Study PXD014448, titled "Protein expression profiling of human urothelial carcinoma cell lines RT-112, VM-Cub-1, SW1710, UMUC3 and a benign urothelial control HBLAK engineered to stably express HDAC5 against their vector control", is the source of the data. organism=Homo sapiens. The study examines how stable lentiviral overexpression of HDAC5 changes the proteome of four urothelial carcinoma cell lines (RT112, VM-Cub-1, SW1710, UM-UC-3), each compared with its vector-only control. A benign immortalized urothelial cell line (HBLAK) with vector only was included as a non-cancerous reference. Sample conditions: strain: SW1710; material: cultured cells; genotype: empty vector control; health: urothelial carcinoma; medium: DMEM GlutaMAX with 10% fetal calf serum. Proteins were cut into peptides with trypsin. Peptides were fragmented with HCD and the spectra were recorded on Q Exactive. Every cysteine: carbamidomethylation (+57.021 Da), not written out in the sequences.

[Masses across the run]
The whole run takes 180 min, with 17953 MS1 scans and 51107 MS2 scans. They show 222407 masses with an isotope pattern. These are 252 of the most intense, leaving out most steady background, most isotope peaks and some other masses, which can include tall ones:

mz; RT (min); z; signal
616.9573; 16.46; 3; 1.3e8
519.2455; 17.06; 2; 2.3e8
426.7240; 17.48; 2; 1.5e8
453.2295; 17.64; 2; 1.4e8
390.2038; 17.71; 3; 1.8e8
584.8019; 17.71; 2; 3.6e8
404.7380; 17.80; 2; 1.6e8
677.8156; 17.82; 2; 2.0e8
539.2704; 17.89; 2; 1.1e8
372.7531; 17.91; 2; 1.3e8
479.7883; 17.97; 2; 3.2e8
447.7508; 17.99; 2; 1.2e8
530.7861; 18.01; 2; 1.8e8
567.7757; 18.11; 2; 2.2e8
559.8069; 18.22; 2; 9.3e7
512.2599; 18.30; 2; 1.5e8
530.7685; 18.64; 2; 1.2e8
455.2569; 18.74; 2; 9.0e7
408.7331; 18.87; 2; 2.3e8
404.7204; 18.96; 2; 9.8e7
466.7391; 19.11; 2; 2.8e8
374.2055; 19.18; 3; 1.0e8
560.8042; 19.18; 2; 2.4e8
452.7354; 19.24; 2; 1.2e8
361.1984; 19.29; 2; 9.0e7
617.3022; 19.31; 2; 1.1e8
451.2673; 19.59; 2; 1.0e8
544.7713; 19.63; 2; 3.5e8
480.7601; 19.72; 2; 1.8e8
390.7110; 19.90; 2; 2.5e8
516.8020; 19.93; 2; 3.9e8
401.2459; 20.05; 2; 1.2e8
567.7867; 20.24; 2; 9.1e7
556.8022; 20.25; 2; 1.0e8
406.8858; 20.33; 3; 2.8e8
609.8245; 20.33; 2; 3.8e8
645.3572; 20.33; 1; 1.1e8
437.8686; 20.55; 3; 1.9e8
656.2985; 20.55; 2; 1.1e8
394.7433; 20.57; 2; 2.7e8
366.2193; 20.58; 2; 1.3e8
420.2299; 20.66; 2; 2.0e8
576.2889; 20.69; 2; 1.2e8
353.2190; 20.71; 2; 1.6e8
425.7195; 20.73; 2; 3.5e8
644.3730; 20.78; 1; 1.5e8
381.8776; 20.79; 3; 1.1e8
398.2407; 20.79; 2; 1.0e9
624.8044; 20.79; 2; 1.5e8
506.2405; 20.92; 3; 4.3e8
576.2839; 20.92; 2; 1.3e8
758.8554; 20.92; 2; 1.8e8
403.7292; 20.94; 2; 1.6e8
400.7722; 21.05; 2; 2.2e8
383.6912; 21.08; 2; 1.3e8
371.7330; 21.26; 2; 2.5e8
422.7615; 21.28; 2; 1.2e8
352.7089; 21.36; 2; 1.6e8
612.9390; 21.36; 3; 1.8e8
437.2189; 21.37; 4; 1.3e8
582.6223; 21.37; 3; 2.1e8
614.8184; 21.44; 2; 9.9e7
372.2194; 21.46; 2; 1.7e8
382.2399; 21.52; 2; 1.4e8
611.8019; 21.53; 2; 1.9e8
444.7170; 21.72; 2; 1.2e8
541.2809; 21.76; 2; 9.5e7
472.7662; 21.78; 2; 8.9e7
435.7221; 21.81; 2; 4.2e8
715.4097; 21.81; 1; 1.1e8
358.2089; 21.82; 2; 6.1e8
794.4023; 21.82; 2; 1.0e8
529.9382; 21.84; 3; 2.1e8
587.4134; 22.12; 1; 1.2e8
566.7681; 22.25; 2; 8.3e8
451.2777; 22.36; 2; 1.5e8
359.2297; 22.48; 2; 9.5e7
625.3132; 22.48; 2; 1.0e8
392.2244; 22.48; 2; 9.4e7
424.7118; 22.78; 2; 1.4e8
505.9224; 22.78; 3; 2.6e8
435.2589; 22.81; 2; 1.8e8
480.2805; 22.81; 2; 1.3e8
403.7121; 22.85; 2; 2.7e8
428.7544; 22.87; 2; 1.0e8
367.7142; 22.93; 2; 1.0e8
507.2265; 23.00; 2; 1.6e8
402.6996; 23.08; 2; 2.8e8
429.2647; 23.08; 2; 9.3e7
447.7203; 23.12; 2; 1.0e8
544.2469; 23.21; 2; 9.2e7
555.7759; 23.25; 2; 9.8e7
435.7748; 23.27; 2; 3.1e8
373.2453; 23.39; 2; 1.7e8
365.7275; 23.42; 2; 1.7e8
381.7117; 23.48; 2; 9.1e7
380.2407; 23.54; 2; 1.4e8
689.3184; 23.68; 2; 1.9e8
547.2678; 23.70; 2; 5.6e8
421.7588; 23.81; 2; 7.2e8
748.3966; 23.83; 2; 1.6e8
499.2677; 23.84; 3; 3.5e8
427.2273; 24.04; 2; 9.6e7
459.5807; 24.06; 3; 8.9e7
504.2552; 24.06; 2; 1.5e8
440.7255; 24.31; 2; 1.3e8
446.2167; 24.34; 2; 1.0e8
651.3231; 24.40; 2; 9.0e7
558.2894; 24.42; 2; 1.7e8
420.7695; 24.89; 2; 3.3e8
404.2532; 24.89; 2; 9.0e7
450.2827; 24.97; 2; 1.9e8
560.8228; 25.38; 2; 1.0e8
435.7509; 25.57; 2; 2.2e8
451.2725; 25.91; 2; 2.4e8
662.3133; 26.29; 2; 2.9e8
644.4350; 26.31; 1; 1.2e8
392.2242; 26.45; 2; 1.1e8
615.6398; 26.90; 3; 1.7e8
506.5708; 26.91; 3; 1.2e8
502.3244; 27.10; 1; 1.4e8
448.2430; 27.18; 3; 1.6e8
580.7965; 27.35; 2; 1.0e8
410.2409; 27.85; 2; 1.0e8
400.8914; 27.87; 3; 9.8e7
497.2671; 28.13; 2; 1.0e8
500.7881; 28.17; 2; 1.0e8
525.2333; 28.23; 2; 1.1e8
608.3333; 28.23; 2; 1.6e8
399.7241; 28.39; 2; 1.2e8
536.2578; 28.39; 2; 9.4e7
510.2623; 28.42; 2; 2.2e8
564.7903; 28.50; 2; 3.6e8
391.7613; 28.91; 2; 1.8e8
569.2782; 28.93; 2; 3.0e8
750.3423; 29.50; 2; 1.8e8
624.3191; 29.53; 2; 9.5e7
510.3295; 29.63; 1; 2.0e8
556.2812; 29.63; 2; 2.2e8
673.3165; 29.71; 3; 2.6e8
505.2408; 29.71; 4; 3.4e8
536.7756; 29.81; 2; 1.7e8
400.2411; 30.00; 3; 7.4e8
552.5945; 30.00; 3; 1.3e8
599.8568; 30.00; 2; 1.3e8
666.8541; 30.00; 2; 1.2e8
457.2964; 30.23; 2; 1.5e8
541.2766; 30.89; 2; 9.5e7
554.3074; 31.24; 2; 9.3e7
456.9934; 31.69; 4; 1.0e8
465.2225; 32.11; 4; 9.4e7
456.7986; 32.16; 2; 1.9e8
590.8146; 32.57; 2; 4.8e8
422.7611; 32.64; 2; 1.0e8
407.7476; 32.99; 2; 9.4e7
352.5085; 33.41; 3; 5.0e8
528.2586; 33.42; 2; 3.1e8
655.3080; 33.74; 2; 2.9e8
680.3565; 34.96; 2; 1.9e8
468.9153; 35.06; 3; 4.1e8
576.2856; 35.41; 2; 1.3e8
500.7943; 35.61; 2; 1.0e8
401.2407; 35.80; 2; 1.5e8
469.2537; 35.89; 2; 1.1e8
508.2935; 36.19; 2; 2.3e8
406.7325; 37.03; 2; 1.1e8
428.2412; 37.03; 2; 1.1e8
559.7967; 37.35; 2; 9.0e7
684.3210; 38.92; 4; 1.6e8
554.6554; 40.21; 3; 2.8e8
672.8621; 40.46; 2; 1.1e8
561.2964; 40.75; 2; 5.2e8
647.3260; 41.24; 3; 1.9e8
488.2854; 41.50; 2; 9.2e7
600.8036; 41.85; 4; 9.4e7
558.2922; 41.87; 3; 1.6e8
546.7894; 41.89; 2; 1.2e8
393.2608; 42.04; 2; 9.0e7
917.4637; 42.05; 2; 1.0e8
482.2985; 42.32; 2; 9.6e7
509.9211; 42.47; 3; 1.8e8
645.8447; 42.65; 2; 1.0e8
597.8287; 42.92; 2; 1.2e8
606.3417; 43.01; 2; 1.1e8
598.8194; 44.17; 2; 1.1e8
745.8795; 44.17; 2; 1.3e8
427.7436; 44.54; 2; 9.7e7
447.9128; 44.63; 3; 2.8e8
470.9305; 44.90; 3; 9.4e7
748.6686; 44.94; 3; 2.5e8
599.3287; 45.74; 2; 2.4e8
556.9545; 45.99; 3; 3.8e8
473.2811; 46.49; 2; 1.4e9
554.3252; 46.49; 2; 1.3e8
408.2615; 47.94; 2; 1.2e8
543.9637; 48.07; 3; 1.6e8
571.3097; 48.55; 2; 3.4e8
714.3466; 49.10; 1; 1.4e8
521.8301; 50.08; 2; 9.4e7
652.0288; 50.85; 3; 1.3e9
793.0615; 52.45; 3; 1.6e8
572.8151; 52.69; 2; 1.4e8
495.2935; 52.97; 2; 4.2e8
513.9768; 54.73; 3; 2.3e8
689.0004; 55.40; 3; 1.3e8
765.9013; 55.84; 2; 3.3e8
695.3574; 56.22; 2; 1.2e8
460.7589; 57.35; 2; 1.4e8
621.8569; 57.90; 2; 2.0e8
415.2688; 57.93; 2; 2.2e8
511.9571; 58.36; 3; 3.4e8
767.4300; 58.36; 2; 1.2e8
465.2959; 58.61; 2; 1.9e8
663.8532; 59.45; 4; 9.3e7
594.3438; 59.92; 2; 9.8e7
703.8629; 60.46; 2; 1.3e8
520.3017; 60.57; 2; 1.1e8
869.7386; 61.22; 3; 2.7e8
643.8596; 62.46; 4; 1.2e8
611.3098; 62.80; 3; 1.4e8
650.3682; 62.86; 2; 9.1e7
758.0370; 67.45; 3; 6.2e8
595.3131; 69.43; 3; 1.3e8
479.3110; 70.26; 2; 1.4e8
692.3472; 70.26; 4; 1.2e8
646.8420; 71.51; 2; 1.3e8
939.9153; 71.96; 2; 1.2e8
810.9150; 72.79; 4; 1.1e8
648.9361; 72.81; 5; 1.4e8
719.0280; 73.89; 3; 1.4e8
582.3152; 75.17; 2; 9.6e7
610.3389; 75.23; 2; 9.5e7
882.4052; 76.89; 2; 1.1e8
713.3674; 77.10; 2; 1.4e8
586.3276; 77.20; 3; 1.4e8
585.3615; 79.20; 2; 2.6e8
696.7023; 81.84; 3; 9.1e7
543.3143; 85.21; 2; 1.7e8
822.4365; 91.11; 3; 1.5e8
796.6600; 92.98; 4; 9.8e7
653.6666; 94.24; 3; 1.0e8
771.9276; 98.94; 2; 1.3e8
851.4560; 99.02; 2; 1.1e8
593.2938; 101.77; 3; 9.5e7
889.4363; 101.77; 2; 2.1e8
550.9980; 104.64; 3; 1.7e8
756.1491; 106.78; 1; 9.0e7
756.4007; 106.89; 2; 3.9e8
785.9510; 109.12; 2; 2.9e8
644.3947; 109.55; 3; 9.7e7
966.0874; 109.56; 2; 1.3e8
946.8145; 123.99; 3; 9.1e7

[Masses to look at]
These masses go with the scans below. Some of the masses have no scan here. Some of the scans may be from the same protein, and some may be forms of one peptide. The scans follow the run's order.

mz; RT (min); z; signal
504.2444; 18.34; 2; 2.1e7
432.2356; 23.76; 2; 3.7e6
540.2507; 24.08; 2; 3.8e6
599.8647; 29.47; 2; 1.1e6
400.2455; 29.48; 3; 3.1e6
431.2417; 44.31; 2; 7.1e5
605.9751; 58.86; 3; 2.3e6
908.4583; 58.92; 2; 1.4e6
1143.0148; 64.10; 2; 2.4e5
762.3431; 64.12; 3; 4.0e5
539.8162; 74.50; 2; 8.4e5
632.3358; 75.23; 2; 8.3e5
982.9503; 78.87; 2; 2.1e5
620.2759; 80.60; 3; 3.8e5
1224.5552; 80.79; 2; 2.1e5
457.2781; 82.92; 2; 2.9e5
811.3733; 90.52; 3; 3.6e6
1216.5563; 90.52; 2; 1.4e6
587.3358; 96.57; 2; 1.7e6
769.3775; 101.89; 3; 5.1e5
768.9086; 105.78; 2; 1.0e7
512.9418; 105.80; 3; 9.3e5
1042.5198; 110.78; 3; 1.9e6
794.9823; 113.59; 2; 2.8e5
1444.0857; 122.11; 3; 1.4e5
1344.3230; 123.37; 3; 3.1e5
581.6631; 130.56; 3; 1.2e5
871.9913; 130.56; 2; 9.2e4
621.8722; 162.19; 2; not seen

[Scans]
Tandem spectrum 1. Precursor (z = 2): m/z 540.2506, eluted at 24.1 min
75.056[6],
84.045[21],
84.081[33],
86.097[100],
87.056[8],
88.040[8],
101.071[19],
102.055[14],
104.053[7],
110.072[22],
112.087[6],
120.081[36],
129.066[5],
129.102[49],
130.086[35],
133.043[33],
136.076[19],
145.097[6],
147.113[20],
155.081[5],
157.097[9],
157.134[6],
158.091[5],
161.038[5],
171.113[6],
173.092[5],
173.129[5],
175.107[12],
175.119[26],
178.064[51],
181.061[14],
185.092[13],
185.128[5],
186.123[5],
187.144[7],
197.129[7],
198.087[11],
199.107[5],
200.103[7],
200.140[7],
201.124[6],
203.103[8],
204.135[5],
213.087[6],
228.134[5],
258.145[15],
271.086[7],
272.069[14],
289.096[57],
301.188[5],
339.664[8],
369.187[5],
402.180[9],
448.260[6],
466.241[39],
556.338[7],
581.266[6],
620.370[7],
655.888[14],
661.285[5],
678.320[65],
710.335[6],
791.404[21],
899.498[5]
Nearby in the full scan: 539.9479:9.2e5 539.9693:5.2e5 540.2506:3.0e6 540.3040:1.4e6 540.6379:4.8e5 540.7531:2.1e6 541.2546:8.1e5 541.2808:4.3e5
Labelled peaks:
mz,ion
175.119,y1
466.241,y4
581.266,y5
678.320,y6
339.664,y6++
791.404,y7
289.096,b2
402.180,b3
158.091,y1-NH3
271.086,b2-H2O
272.069,b2-NH3
133.043,a1
185.092,PD-CO internal
213.087,PD internal
84.045,imm. Q-NH3
86.097,imm. L/I
88.040,imm. D
101.071,imm. Q
112.087,imm. R-NH3
120.081,imm. F
Leading candidate: CQLPDGSFR, probability 0.99
Source protein: U5 small nuclear ribonucleoprotein 200 kDa helicase (SNRNP200, O75643)

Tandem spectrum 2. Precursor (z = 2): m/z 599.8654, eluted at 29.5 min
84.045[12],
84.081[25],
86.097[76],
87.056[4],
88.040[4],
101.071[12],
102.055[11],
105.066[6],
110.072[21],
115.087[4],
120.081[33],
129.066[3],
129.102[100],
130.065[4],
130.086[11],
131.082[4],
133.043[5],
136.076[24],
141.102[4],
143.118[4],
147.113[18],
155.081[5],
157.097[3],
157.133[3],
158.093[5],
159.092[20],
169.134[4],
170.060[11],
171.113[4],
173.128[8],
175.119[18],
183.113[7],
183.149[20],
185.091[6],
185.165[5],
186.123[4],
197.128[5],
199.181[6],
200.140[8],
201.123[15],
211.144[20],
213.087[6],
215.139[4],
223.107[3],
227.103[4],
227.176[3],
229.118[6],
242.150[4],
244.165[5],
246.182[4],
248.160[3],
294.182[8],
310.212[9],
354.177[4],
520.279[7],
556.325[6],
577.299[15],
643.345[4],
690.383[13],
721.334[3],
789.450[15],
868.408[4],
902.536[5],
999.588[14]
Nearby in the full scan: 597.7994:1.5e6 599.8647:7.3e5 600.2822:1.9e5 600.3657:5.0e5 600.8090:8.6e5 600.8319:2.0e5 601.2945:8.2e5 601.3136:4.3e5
Labelled peaks:
mz,ion
147.113,y1
294.182,y2
520.279,y4
577.299,y5
690.383,y6
789.450,y7
902.536,y8
999.588,y9
200.140,b2
129.102,y1-H2O
130.086,y1-NH3
183.113,b2-NH3
310.212,PLV internal
84.045,imm. E-H2O
84.081,imm. K-NH3
86.097,imm. L/I
102.055,imm. E
120.081,imm. F
Leading candidate: AKPLVLGPEFK, probability 0.99
Source protein: N-acetylgalactosaminyltransferase 7 (GALNT7, Q86SF2)

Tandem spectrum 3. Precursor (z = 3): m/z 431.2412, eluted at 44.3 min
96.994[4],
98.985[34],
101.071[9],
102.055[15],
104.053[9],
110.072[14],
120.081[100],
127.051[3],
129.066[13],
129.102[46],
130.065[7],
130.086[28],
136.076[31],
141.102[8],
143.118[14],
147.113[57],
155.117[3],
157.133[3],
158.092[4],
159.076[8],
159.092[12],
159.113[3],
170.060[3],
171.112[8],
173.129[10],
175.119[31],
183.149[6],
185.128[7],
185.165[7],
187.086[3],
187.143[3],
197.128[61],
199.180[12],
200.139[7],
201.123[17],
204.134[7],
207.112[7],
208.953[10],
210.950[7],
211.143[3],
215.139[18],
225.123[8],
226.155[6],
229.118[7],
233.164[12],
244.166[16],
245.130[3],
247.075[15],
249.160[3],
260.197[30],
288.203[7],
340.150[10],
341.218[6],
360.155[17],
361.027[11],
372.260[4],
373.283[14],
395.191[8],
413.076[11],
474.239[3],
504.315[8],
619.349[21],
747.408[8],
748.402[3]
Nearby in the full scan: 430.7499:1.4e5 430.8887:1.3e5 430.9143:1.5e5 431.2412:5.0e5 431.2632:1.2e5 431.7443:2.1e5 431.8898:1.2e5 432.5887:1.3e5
Labelled peaks:
mz,ion
147.113,y1
260.197,y2
204.134,y3++
619.349,y5
129.102,b2++
130.086,y1-NH3
360.155,PDF internal
120.081,imm. F
Leading candidate: KKNSVDPDFLK isolated at M+1, probability 0.95
Source protein: Cytoplasmic dynein 2 heavy chain 1 (DYNC2H1, Q8NCM8)

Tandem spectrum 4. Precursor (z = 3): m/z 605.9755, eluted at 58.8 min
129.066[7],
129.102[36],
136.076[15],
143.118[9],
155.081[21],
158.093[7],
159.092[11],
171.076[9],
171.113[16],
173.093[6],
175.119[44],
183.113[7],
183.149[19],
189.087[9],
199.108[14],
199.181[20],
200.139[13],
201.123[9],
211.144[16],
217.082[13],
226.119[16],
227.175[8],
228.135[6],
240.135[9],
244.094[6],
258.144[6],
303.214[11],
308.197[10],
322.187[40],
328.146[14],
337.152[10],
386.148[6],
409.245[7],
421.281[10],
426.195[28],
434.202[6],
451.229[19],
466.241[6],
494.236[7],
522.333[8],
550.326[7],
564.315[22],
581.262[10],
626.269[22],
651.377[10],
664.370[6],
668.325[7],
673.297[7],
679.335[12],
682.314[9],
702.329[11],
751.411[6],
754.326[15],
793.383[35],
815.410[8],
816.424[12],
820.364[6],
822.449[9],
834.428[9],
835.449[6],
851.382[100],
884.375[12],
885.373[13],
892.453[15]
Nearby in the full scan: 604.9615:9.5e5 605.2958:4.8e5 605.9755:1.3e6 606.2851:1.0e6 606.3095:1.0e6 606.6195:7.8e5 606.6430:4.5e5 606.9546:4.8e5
Labelled peaks:
mz,ion
175.119,y1
466.241,y3
626.269,y4
754.326,y5
851.382,y6
426.195,y6++
199.108,b2
409.245,b4
522.333,b5
651.377,b6
158.093,y1-NH3
834.428,b8-H2O
171.113,a2
308.197,PPL internal
386.148,PQC internal
421.281,PPLL internal
550.326,PPLLE internal
664.370,PPLLEN internal
136.076,imm. Y
Leading candidate: TPPLLENSLPQCYQR, probability 0.99
Source protein: Zinc transporter 7 (SLC30A7, Q8NEW0)

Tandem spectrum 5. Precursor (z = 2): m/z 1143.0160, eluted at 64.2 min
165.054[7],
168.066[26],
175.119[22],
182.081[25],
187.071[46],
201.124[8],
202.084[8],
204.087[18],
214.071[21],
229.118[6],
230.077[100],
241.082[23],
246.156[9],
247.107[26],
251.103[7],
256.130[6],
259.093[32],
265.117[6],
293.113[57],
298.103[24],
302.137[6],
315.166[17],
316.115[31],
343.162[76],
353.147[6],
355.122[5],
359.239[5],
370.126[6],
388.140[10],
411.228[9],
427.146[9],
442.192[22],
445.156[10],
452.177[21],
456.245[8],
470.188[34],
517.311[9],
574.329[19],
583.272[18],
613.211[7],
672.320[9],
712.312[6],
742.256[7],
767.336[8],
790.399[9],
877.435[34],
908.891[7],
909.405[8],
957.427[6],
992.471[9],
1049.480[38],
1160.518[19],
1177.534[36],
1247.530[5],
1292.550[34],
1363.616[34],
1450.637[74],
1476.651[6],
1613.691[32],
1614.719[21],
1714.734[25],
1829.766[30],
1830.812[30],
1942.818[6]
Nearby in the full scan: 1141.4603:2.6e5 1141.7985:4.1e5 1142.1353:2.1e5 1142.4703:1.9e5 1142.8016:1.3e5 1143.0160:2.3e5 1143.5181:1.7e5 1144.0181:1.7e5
Labelled peaks:
mz,ion
175.119,y1
246.156,y2
359.239,y3
517.311,y5
574.329,y6
790.399,y8
877.435,y9
992.471,y10
1049.480,y11
1177.534,y12
1292.550,y13
1363.616,y14
1450.637,y15
1613.691,y16
1714.734,y17
1829.766,y18
230.077,b2
343.162,b3
456.245,b4
672.320,b6
1160.518,y12-NH3
202.084,a2
315.166,a3
187.071,AD internal
201.124,LD-CO internal
229.118,LD internal
247.107,TY-H2O internal
251.103,YS internal
265.117,TY internal
Leading candidate: DNLLDTYSADQGDSSEGGTLAR, probability 0.99
Source protein: Sulfhydryl oxidase 2 (QSOX2, Q6ZRP7)

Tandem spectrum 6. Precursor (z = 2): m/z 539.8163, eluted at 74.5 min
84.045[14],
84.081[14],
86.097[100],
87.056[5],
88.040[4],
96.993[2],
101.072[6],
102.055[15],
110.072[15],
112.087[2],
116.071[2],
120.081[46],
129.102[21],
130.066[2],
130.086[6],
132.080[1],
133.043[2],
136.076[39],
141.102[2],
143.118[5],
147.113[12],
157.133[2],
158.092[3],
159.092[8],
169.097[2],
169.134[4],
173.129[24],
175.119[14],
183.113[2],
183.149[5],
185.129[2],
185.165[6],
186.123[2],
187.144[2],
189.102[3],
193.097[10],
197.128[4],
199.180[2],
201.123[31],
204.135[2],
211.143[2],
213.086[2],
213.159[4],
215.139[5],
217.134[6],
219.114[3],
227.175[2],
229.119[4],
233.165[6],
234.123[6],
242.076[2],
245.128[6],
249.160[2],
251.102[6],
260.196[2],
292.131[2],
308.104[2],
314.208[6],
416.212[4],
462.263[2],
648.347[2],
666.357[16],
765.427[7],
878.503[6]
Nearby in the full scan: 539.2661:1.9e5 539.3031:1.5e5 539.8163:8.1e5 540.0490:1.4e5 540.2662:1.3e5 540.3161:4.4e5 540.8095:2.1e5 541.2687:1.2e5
Labelled peaks:
mz,ion
175.119,y1
462.263,y4
666.357,y6
765.427,y7
878.503,y8
201.123,b2
314.208,b3
158.092,y1-NH3
245.128,y2-NH3
648.347,y6-H2O
183.113,b2-H2O
173.129,a2
185.165,LV-CO internal
199.180,LL-CO internal
213.159,LV internal
227.175,LL internal
292.131,GFS internal
86.097,imm. L/I
112.087,imm. R-NH3
120.081,imm. F
Leading candidate: SLLVGFSLSR, probability 0.99
Source protein: Protein GPR108 (GPR108, Q9NPR9)

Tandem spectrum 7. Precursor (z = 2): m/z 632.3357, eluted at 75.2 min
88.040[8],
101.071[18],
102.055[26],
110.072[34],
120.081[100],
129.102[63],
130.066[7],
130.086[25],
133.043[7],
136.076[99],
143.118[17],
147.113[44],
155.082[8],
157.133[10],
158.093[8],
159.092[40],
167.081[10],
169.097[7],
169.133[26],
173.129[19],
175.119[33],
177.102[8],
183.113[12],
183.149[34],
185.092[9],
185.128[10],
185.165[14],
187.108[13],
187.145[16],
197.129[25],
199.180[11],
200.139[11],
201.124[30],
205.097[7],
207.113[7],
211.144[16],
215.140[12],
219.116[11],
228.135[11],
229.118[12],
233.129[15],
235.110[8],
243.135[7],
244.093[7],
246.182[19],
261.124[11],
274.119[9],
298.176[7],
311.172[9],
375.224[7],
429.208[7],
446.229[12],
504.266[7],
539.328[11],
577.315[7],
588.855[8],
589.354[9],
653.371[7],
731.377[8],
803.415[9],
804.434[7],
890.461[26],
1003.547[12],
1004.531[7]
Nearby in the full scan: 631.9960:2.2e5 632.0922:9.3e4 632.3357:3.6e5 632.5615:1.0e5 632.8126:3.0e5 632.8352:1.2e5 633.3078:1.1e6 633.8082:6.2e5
Labelled peaks:
mz,ion
147.113,y1
246.182,y2
375.224,y3
504.266,y4
890.461,y7
1003.547,y8
261.124,b2
129.102,y1-H2O
130.086,y1-NH3
233.129,a2
298.176,PLS internal
102.055,imm. E
136.076,imm. Y
159.092,imm. W
Leading candidate: YPLSWIEEVK, probability 0.99
Source protein: Molybdenum cofactor sulfurase (MOCOS, Q96EN8)

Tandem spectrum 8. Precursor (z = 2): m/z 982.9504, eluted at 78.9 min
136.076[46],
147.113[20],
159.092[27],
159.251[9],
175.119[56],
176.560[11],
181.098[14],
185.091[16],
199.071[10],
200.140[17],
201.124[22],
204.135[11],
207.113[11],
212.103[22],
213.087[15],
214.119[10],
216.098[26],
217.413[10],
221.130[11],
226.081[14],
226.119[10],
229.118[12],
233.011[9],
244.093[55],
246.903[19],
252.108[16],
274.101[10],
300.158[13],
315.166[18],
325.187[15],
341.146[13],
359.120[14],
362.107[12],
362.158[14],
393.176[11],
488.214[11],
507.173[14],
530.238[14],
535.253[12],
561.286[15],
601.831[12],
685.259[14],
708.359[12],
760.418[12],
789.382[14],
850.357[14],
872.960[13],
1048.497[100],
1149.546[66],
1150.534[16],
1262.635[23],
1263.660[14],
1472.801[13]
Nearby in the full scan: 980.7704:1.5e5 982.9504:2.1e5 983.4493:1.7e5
Labelled peaks:
mz,ion
147.113,y1
204.135,y2
561.286,y5
708.359,y6
1048.497,y9
1149.546,y10
1262.635,y11
244.093,b2
359.120,b3
315.166,y3-H2O
226.081,b2-H2O
685.259,b6-H2O
216.098,a2
201.124,EV-CO internal
212.103,PN internal
229.118,EV internal
341.146,PNE internal
488.214,PNEF internal
159.092,imm. W
Leading candidate: NEDGTWLTPNEFEVEGK, probability 0.99
Source protein: Sp110 nuclear body protein (SP110, Q9HB58)

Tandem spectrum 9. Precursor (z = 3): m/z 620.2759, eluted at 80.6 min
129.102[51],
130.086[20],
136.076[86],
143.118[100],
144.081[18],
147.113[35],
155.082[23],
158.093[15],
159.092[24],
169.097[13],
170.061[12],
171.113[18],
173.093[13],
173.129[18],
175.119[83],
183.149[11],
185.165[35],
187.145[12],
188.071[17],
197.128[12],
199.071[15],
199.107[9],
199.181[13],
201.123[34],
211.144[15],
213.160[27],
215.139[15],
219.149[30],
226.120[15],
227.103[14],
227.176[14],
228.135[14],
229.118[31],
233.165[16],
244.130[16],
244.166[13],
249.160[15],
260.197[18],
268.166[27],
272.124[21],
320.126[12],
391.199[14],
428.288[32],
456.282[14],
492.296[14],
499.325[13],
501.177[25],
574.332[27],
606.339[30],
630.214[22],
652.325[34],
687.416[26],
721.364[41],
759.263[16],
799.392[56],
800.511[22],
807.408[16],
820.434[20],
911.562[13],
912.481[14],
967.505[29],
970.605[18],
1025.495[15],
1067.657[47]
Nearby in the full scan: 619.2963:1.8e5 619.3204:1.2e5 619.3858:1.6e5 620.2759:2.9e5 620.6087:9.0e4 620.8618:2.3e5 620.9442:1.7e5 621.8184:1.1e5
Labelled peaks:
mz,ion
175.119,y1
492.296,y4
652.325,y5
799.392,y6
912.481,y7
501.177,b5
630.214,b6
759.263,b7
158.093,y1-NH3
Leading candidate: M(+15.99)E(-18.01)GNAEESTLFCFAVR, probability 0.60; else M(+15.99)EGNAE(-18.01)ESTLFCFAVR, probability 0.15; else M(+15.99)EGNAEE(-18.01)STLFCFAVR, probability 0.05; else anything else, probability 0.20
The fragments leave the site open.
Source protein: Clathrin heavy chain 1 (CLTC, Q00610), if the peptide is right

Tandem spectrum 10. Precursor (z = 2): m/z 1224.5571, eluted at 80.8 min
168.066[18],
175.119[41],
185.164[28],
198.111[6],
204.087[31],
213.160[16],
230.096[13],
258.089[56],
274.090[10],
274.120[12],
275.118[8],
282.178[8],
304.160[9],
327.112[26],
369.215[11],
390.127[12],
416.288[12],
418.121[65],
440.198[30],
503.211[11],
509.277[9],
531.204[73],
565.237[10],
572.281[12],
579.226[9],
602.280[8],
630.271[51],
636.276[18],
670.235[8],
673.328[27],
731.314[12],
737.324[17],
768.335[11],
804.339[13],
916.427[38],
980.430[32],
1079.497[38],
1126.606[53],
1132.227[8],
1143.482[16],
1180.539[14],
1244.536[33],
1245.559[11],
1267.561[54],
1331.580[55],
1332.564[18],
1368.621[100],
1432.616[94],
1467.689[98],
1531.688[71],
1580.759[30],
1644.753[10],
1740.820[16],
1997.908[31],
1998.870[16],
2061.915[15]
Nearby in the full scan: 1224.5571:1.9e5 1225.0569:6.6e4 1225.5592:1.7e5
Labelled peaks:
mz,ion
175.119,y1
304.160,y2
565.237,y4
636.276,y5
737.324,y6
980.430,y8
1143.482,y9
1244.536,y10
1331.580,y11
1432.616,y12
1531.688,y13
1644.753,y14
213.160,b2
804.339,b7
1997.908,b18
572.281,y5-CH4SO
673.328,y6-CH4SO
916.427,y8-CH4SO
1079.497,y9-CH4SO
1180.539,y10-CH4SO
1368.621,y12-CH4SO
1467.689,y13-CH4SO
282.178,b3-H2O
369.215,b4-H2O
185.164,a2
418.121,PCC internal
531.204,PCCI internal
630.271,PCCIV internal
Leading candidate: LVSSPCCIVTSTYGWTANM(+15.99)ER, probability 0.99
Source protein: Heat shock protein HSP 90-beta (HSP90AB1, P08238)

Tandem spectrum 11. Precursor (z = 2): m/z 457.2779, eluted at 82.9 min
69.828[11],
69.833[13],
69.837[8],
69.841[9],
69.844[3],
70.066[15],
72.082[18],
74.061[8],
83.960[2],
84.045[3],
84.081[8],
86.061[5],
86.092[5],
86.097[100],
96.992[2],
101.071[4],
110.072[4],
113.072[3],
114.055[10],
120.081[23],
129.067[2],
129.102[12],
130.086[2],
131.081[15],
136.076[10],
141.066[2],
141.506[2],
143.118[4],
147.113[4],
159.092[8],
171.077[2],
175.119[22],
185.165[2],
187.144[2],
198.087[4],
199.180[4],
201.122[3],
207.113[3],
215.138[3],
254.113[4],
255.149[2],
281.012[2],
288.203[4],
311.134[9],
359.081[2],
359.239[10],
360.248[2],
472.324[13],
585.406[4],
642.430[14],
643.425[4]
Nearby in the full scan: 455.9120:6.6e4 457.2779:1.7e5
Labelled peaks:
mz,ion
175.119,y1
288.203,y2
359.239,y3
472.324,y4
585.406,y5
642.430,y6
114.055,b1
171.077,b2
254.113,b3-H2O
311.134,b4-H2O
86.061,a1
74.061,imm. T
86.097,imm. L/I
Leading candidate: (+42.01)-AGTGLLALR, probability 0.99
Source protein: Alpha-ketoglutarate-dependent dioxygenase alkB homolog 7, mitochondrial (ALKBH7, Q9BT30)

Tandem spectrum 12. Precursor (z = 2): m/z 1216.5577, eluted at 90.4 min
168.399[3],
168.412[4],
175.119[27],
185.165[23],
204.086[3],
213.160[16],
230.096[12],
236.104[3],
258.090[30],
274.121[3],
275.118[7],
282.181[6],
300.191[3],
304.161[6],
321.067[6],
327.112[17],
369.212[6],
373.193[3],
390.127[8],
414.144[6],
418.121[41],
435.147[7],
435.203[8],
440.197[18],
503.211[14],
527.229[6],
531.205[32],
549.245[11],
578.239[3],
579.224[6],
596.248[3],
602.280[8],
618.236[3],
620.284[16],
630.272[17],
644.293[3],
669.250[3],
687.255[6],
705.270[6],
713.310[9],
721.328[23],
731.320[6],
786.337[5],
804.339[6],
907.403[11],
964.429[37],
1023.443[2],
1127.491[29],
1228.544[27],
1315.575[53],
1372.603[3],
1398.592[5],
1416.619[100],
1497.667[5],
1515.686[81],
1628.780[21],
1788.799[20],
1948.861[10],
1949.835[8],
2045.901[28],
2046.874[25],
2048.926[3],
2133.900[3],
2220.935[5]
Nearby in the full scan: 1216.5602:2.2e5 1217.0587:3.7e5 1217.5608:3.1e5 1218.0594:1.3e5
Against scan 10, the neutral mass is about 16.00 Da lighter. Shared peaks include that scan's b2, b7, y1 and y2. Moved by the same mass: scan 10's y4 to 549.245, y5 to 620.284, y6 to 721.328, y8 to 964.429, y9 to 1127.491.
Labelled peaks:
mz,ion
175.119,y1
304.161,y2
435.203,y3
549.245,y4
620.284,y5
721.328,y6
907.403,y7
964.429,y8
1127.491,y9
1228.544,y10
1315.575,y11
1416.619,y12
1515.686,y13
1628.780,y14
1788.799,y15
1948.861,y16
2045.901,y17
1023.443,y17++
213.160,b2
300.191,b3
804.339,b7
602.280,y5-H2O
1398.592,y12-H2O
1497.667,y13-H2O
282.181,b3-H2O
369.212,b4-H2O
786.337,b7-H2O
185.165,a2
230.096,PC-CO internal
258.090,PC internal
274.121,CI internal
321.067,CC internal
373.193,CIV internal
418.121,PCC internal
531.205,PCCI internal
630.272,PCCIV internal
731.320,PCCIVT internal
Leading candidate: LVSSPCCIVTSTYGWTANMER, probability 0.99
Source protein: Heat shock protein HSP 90-beta (HSP90AB1, P08238)

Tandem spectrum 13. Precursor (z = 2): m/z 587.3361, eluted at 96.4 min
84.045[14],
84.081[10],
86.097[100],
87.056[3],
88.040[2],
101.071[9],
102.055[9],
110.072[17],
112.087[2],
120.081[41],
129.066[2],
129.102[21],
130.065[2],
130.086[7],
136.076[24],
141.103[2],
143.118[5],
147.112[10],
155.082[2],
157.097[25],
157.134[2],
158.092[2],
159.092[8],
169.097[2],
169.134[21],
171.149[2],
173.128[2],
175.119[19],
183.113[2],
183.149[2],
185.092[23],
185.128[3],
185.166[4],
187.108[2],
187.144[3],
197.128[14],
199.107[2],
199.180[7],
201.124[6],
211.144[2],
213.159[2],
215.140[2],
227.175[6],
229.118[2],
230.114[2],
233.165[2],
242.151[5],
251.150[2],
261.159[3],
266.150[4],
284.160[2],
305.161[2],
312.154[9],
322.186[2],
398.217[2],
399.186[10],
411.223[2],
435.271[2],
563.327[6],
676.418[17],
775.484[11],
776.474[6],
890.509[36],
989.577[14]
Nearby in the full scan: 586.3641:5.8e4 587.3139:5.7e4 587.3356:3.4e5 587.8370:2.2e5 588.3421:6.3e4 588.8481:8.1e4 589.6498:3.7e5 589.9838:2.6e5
Labelled peaks:
mz,ion
175.119,y1
322.186,y2
435.271,y3
563.327,y4
676.418,y5
775.484,y6
890.509,y7
989.577,y8
185.092,b2
284.160,b3
399.186,b4
158.092,y1-NH3
305.161,y2-NH3
266.150,b3-H2O
157.097,a2
169.134,PV-CO internal
185.166,VL-CO internal
197.128,PV internal
213.159,VL internal
233.165,IF-CO internal
242.151,LQ internal
261.159,IF internal
312.154,PVD internal
411.223,PVDV internal
84.045,imm. Q-NH3
86.097,imm. L/I
88.040,imm. D
101.071,imm. Q
112.087,imm. R-NH3
120.081,imm. F
Leading candidate: SPVDVLQIFR, probability 0.99
Source protein: Protein mono-ADP-ribosyltransferase PARP4 (PARP4, Q9UKK3)

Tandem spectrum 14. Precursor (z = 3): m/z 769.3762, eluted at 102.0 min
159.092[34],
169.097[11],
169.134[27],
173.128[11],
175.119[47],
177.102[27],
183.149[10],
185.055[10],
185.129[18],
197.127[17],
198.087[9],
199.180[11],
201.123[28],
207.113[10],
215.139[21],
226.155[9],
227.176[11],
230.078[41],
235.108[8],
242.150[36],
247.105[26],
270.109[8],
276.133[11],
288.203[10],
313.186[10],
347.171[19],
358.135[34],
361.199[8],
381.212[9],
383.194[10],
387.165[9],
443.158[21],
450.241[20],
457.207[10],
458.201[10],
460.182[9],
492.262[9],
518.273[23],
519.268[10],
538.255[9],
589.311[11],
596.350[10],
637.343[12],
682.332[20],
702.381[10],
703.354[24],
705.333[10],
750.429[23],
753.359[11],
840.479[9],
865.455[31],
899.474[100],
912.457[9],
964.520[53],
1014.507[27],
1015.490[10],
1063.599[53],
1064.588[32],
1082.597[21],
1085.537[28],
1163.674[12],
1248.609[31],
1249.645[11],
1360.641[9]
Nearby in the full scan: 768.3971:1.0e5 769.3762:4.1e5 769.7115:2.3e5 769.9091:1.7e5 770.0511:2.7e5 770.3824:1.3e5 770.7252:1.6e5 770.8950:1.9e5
Labelled peaks:
mz,ion
381.212,y3
518.273,y4
589.311,y5
703.354,y6
899.474,y8
450.241,y8++
1014.507,y9
1085.537,y10
1248.609,y11
230.078,b2
358.135,b3
201.123,y2-NH3
912.457,b8-H2O
313.186,QAL internal
347.171,FQA internal
383.194,ADPV internal
519.268,PVNAH internal
682.332,PVNAHY internal
Leading candidate: N(+0.98)NQFQALLQYADPVNAHYAK, probability 0.55; else NN(+0.98)QFQALLQYADPVNAHYAK, probability 0.45
The fragments leave the site open.
Source protein: Polypyrimidine tract-binding protein 3 (PTBP3, O95758)

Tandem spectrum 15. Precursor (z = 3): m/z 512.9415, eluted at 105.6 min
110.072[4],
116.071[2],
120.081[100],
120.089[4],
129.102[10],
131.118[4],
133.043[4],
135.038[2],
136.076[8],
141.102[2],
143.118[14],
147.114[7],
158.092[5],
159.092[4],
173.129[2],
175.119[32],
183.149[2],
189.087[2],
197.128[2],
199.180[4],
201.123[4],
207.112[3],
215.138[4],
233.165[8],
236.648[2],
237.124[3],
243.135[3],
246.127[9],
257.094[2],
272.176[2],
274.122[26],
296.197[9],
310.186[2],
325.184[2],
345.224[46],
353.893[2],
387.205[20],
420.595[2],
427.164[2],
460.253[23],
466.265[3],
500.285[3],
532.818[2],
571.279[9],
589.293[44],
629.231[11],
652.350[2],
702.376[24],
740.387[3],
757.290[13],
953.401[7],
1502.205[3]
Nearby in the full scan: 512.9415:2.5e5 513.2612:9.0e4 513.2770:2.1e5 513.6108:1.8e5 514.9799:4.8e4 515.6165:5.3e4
Labelled peaks:
mz,ion
175.119,y1
345.224,y3
460.253,y4
589.293,y5
702.376,y6
274.122,b2
387.205,b3
500.285,b4
158.092,y1-NH3
571.279,y5-H2O
246.127,a2
173.129,IS-CO internal
189.087,ST internal
201.123,IS internal
215.138,LE-CO internal
243.135,LE internal
120.081,imm. F
133.043,imm. C(cam)
Leading candidate: LCLISTFLEDGIR, probability 0.99
Source protein: Surfeit locus protein 4 (SURF4, O15260)

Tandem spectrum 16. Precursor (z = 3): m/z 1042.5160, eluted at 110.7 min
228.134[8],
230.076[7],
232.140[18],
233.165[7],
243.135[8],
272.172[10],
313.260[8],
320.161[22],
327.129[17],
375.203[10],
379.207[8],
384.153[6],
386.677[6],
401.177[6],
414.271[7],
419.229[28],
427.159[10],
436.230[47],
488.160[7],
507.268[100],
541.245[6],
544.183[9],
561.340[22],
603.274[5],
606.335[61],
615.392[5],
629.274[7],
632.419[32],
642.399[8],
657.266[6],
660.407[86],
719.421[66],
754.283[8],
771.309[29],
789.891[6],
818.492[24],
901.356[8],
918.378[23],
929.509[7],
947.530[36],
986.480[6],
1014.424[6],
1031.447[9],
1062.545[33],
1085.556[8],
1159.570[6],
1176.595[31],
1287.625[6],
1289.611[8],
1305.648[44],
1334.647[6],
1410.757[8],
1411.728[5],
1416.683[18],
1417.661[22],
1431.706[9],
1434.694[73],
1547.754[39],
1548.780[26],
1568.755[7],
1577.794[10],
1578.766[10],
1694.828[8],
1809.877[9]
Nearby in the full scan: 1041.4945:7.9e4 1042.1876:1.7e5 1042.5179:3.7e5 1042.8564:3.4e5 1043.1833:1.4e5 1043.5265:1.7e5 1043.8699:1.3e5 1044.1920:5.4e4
Labelled peaks:
mz,ion
232.140,y2
379.207,y3
436.230,y4
507.268,y5
606.335,y6
719.421,y7
818.492,y8
947.530,y9
1062.545,y10
1176.595,y11
1305.648,y12
1434.694,y13
1547.754,y14
1694.828,y15
1809.877,y16
414.271,b4
561.340,b5
660.407,b6
1431.706,b13
1578.766,b14
789.891,b14++
929.509,y9-H2O
1159.570,y11-NH3
1287.625,y12-H2O
1416.683,y13-H2O
1417.661,y13-NH3
272.172,b5-H2O++
642.399,b6-H2O
228.134,VAG internal
230.076,ND internal
243.135,IE internal
320.161,TAF internal
327.129,PND internal
375.203,VAGF internal
384.153,PNDG internal
419.229,TAFV internal
488.160,EEND internal
544.183,PNDGC internal
657.266,PNDGCL internal
Leading candidate: KITAFVPNDGCLN(+0.98)FIEENDEVLVAGFGR, probability 0.60; else KITAFVPN(+0.98)DGCLNFIEENDEVLVAGFGR, probability 0.35
The fragments leave the site open.
Source protein: Small ribosomal subunit protein uS12 (RPS23, P62266)

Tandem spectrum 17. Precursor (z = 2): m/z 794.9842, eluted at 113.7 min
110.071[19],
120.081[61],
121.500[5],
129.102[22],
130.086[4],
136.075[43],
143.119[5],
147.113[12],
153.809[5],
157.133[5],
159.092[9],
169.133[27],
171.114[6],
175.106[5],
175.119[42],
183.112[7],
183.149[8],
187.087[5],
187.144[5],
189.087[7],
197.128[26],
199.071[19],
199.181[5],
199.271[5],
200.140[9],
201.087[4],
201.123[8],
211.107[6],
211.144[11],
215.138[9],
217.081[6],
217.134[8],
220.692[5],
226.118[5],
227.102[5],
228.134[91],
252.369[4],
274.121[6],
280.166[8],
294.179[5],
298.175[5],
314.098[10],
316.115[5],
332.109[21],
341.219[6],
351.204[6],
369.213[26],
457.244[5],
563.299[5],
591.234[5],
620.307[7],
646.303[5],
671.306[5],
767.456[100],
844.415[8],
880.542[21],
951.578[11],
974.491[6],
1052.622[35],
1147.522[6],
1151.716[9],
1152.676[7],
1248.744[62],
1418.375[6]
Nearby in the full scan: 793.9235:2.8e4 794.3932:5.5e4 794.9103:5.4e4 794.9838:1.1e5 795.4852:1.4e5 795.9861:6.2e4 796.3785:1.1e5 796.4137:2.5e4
Labelled peaks:
mz,ion
175.119,y1
767.456,y6
880.542,y7
951.578,y8
1052.622,y9
1248.744,y11
228.134,b2
341.219,b3
211.107,b2-NH3
200.140,a2
169.133,PV-CO internal
183.112,VT-H2O internal
183.149,LP-CO internal
197.128,PV internal
201.123,VT internal
211.144,LP internal
280.166,PVT-H2O internal
298.175,PVT internal
369.213,PVTA internal
159.092,imm. W
Leading candidate: INLPVTALPPLWVR, probability 0.99
Source protein: Protein zwilch homolog (ZWILCH, Q9H900)

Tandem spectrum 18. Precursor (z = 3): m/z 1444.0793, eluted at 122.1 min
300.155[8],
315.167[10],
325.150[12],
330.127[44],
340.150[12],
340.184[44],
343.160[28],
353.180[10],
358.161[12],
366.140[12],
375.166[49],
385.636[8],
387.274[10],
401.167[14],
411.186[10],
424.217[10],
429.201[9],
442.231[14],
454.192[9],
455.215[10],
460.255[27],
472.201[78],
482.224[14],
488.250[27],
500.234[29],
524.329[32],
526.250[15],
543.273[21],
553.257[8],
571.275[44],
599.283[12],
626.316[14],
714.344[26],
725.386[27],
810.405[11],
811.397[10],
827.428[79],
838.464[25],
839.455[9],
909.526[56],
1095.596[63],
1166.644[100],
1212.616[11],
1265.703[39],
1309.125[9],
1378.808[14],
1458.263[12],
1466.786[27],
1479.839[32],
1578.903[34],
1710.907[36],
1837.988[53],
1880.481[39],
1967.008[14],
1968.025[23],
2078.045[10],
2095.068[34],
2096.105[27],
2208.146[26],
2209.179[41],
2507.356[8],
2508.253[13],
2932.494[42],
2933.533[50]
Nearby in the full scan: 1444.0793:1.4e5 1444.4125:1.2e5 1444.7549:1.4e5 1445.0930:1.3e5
Labelled peaks:
mz,ion
387.274,y3
524.329,y4
909.526,y8
1095.596,y9
1166.644,y10
1265.703,y11
1378.808,y12
1479.839,y13
1578.903,y14
1837.988,y17
1967.008,y18
2095.068,y19
2208.146,y20
2507.356,y23
1466.786,y27++
1710.907,y31++
1880.481,y34++
343.160,b4
472.201,b5
571.275,b6
838.464,y15-H2O++
2078.045,y19-NH3
1458.263,y27-NH3++
325.150,b4-H2O
454.192,b5-H2O
553.257,b6-H2O
315.167,a4
543.273,a6
300.155,AEV internal
330.127,AEE internal
340.150,EEV-H2O internal
340.184,PIE internal
358.161,EEV internal
401.167,AAEE internal
455.215,EEVP internal
626.316,PLSQAE internal
1968.025,y18 13C
Leading candidate: AAAEEVPIEPYN(+0.98)IPLSQAEVIQEGSDVTLVAWGTQVHVIR, probability 0.65; else AAAEEVPIEPYNIPLSQ(+0.98)AEVIQEGSDVTLVAWGTQVHVIR, probability 0.10; else AAAEEVPIEPYNIPLSQAEVIQ(+0.98)EGSDVTLVAWGTQVHVIR, probability 0.10; else anything else, probability 0.15
The fragments leave the site open.
Source protein: 2-oxoisovalerate dehydrogenase subunit beta, mitochondrial (BCKDHB, P21953)

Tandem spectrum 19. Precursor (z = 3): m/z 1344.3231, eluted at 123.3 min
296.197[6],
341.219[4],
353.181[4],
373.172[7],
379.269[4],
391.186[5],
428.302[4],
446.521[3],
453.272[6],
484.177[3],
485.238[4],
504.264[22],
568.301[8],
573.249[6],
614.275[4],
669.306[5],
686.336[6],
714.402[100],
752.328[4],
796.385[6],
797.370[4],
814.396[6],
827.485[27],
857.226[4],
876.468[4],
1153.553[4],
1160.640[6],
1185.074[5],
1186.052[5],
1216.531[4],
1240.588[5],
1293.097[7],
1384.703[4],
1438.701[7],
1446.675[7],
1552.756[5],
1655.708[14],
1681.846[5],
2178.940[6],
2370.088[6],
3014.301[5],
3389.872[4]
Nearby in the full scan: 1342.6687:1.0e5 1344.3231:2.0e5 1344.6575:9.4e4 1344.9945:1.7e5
Labelled peaks:
mz,ion
391.186,y3
504.264,y4
714.402,y6
827.485,y7
1160.640,y10
1681.846,y14
1185.074,y20++
1293.097,y22++
1446.675,y25++
1552.756,y27++
686.336,b6
814.396,b7
373.172,y3-H2O
1240.588,y21-H2O++
296.197,b3-H2O
669.306,b6-NH3
796.385,b7-H2O
797.370,b7-NH3
341.219,QLV internal
453.272,PLLE internal
485.238,NEQL internal
568.301,PLLED internal
Leading candidate: ISIENEQLVIGSYSQ(+0.98)PSDSWDKDYDSFVLPLLEDK, probability 0.60; else ISIENEQLVIGSYSQPSDSWDKDYDSFVLPLLEDK isolated at M+1, probability 0.20; else anything else, probability 0.20
The extra dalton could be deamidation or an isotope peak.
Source protein: Twinfilin-1 (TWF1, Q12792), if the peptide is right

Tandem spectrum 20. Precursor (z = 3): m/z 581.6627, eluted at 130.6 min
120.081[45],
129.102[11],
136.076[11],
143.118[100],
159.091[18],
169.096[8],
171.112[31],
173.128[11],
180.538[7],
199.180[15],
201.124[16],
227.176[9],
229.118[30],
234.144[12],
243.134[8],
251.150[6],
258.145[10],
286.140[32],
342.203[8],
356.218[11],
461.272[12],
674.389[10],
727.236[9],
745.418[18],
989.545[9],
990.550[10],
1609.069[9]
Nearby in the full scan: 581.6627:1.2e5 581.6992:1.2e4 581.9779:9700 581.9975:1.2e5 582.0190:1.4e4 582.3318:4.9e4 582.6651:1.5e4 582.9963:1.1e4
Labelled peaks:
mz,ion
234.144,y2
461.272,y4
674.389,y6
745.418,y7
989.545,y9
171.112,b2
286.140,b3
129.102,y1-H2O
143.118,a2
258.145,a3
173.128,LS-CO internal
199.180,II-CO internal
201.124,LS internal
227.176,II internal
229.118,ID internal
243.134,IE internal
342.203,IDI internal
356.218,IIE internal
990.550,y9 13C
Leading candidate: GIDIIIEMLANVNLSK, probability 0.90
Source protein: Quinone oxidoreductase (CRYZ, Q08257)

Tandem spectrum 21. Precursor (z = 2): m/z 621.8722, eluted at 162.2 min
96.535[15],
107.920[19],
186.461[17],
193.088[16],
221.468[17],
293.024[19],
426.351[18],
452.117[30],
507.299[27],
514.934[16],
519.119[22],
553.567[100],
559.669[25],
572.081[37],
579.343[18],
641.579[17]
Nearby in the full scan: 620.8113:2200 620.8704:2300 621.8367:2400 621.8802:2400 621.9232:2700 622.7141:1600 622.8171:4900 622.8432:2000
Labelled peaks:
mz,ion
507.299,b4
Leading candidate: LKHQPGHLRR isolated at M+1, probability 0.50; else anything else, probability 0.50
Source protein: Roundabout homolog 1 (ROBO1, Q9Y6N7), if the peptide is right

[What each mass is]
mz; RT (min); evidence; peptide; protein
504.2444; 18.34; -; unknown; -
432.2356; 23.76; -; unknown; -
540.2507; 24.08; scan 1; CQLPDGSFR; SNRNP200
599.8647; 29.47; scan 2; AKPLVLGPEFK; GALNT7
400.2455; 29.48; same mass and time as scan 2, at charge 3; AKPLVLGPEFK; GALNT7
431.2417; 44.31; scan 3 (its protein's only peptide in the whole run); KKNSVDPDFLK isolated at M+1; DYNC2H1 (rests on one peptide)
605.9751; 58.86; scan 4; TPPLLENSLPQCYQR; SLC30A7
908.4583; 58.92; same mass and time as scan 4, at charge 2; TPPLLENSLPQCYQR; SLC30A7
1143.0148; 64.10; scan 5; DNLLDTYSADQGDSSEGGTLAR; QSOX2
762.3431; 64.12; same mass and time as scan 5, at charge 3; DNLLDTYSADQGDSSEGGTLAR; QSOX2
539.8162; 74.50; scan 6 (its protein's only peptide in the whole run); SLLVGFSLSR; GPR108 (rests on one peptide)
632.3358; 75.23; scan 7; YPLSWIEEVK; MOCOS
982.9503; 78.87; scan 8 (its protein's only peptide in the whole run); NEDGTWLTPNEFEVEGK; SP110 (rests on one peptide)
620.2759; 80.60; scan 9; M(+15.99)E(-18.01)GNAEESTLFCFAVR (uncertain); CLTC, if the peptide is right
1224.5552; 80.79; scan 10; LVSSPCCIVTSTYGWTANM(+15.99)ER; HSP90AB1
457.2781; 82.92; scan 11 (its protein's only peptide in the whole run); (+42.01)-AGTGLLALR; ALKBH7 (rests on one peptide)
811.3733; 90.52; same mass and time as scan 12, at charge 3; LVSSPCCIVTSTYGWTANMER; HSP90AB1
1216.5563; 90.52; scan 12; LVSSPCCIVTSTYGWTANMER; HSP90AB1
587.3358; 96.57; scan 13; SPVDVLQIFR; PARP4
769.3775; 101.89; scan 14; N(+0.98)NQFQALLQYADPVNAHYAK (site uncertain); PTBP3
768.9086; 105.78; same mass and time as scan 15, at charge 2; LCLISTFLEDGIR; SURF4
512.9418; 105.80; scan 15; LCLISTFLEDGIR; SURF4
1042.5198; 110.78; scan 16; KITAFVPNDGCLN(+0.98)FIEENDEVLVAGFGR (site uncertain); RPS23
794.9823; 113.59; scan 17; INLPVTALPPLWVR; ZWILCH
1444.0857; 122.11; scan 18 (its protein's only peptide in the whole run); AAAEEVPIEPYN(+0.98)IPLSQAEVIQEGSDVTLVAWGTQVHVIR (site uncertain); BCKDHB (rests on one peptide)
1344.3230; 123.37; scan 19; ISIENEQLVIGSYSQ(+0.98)PSDSWDKDYDSFVLPLLEDK (uncertain); TWF1, if the peptide is right
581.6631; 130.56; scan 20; GIDIIIEMLANVNLSK; CRYZ
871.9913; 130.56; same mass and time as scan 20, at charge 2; GIDIIIEMLANVNLSK; CRYZ
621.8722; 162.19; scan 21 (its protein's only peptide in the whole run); LKHQPGHLRR isolated at M+1 (uncertain); ROBO1, if the peptide is right (rests on one peptide)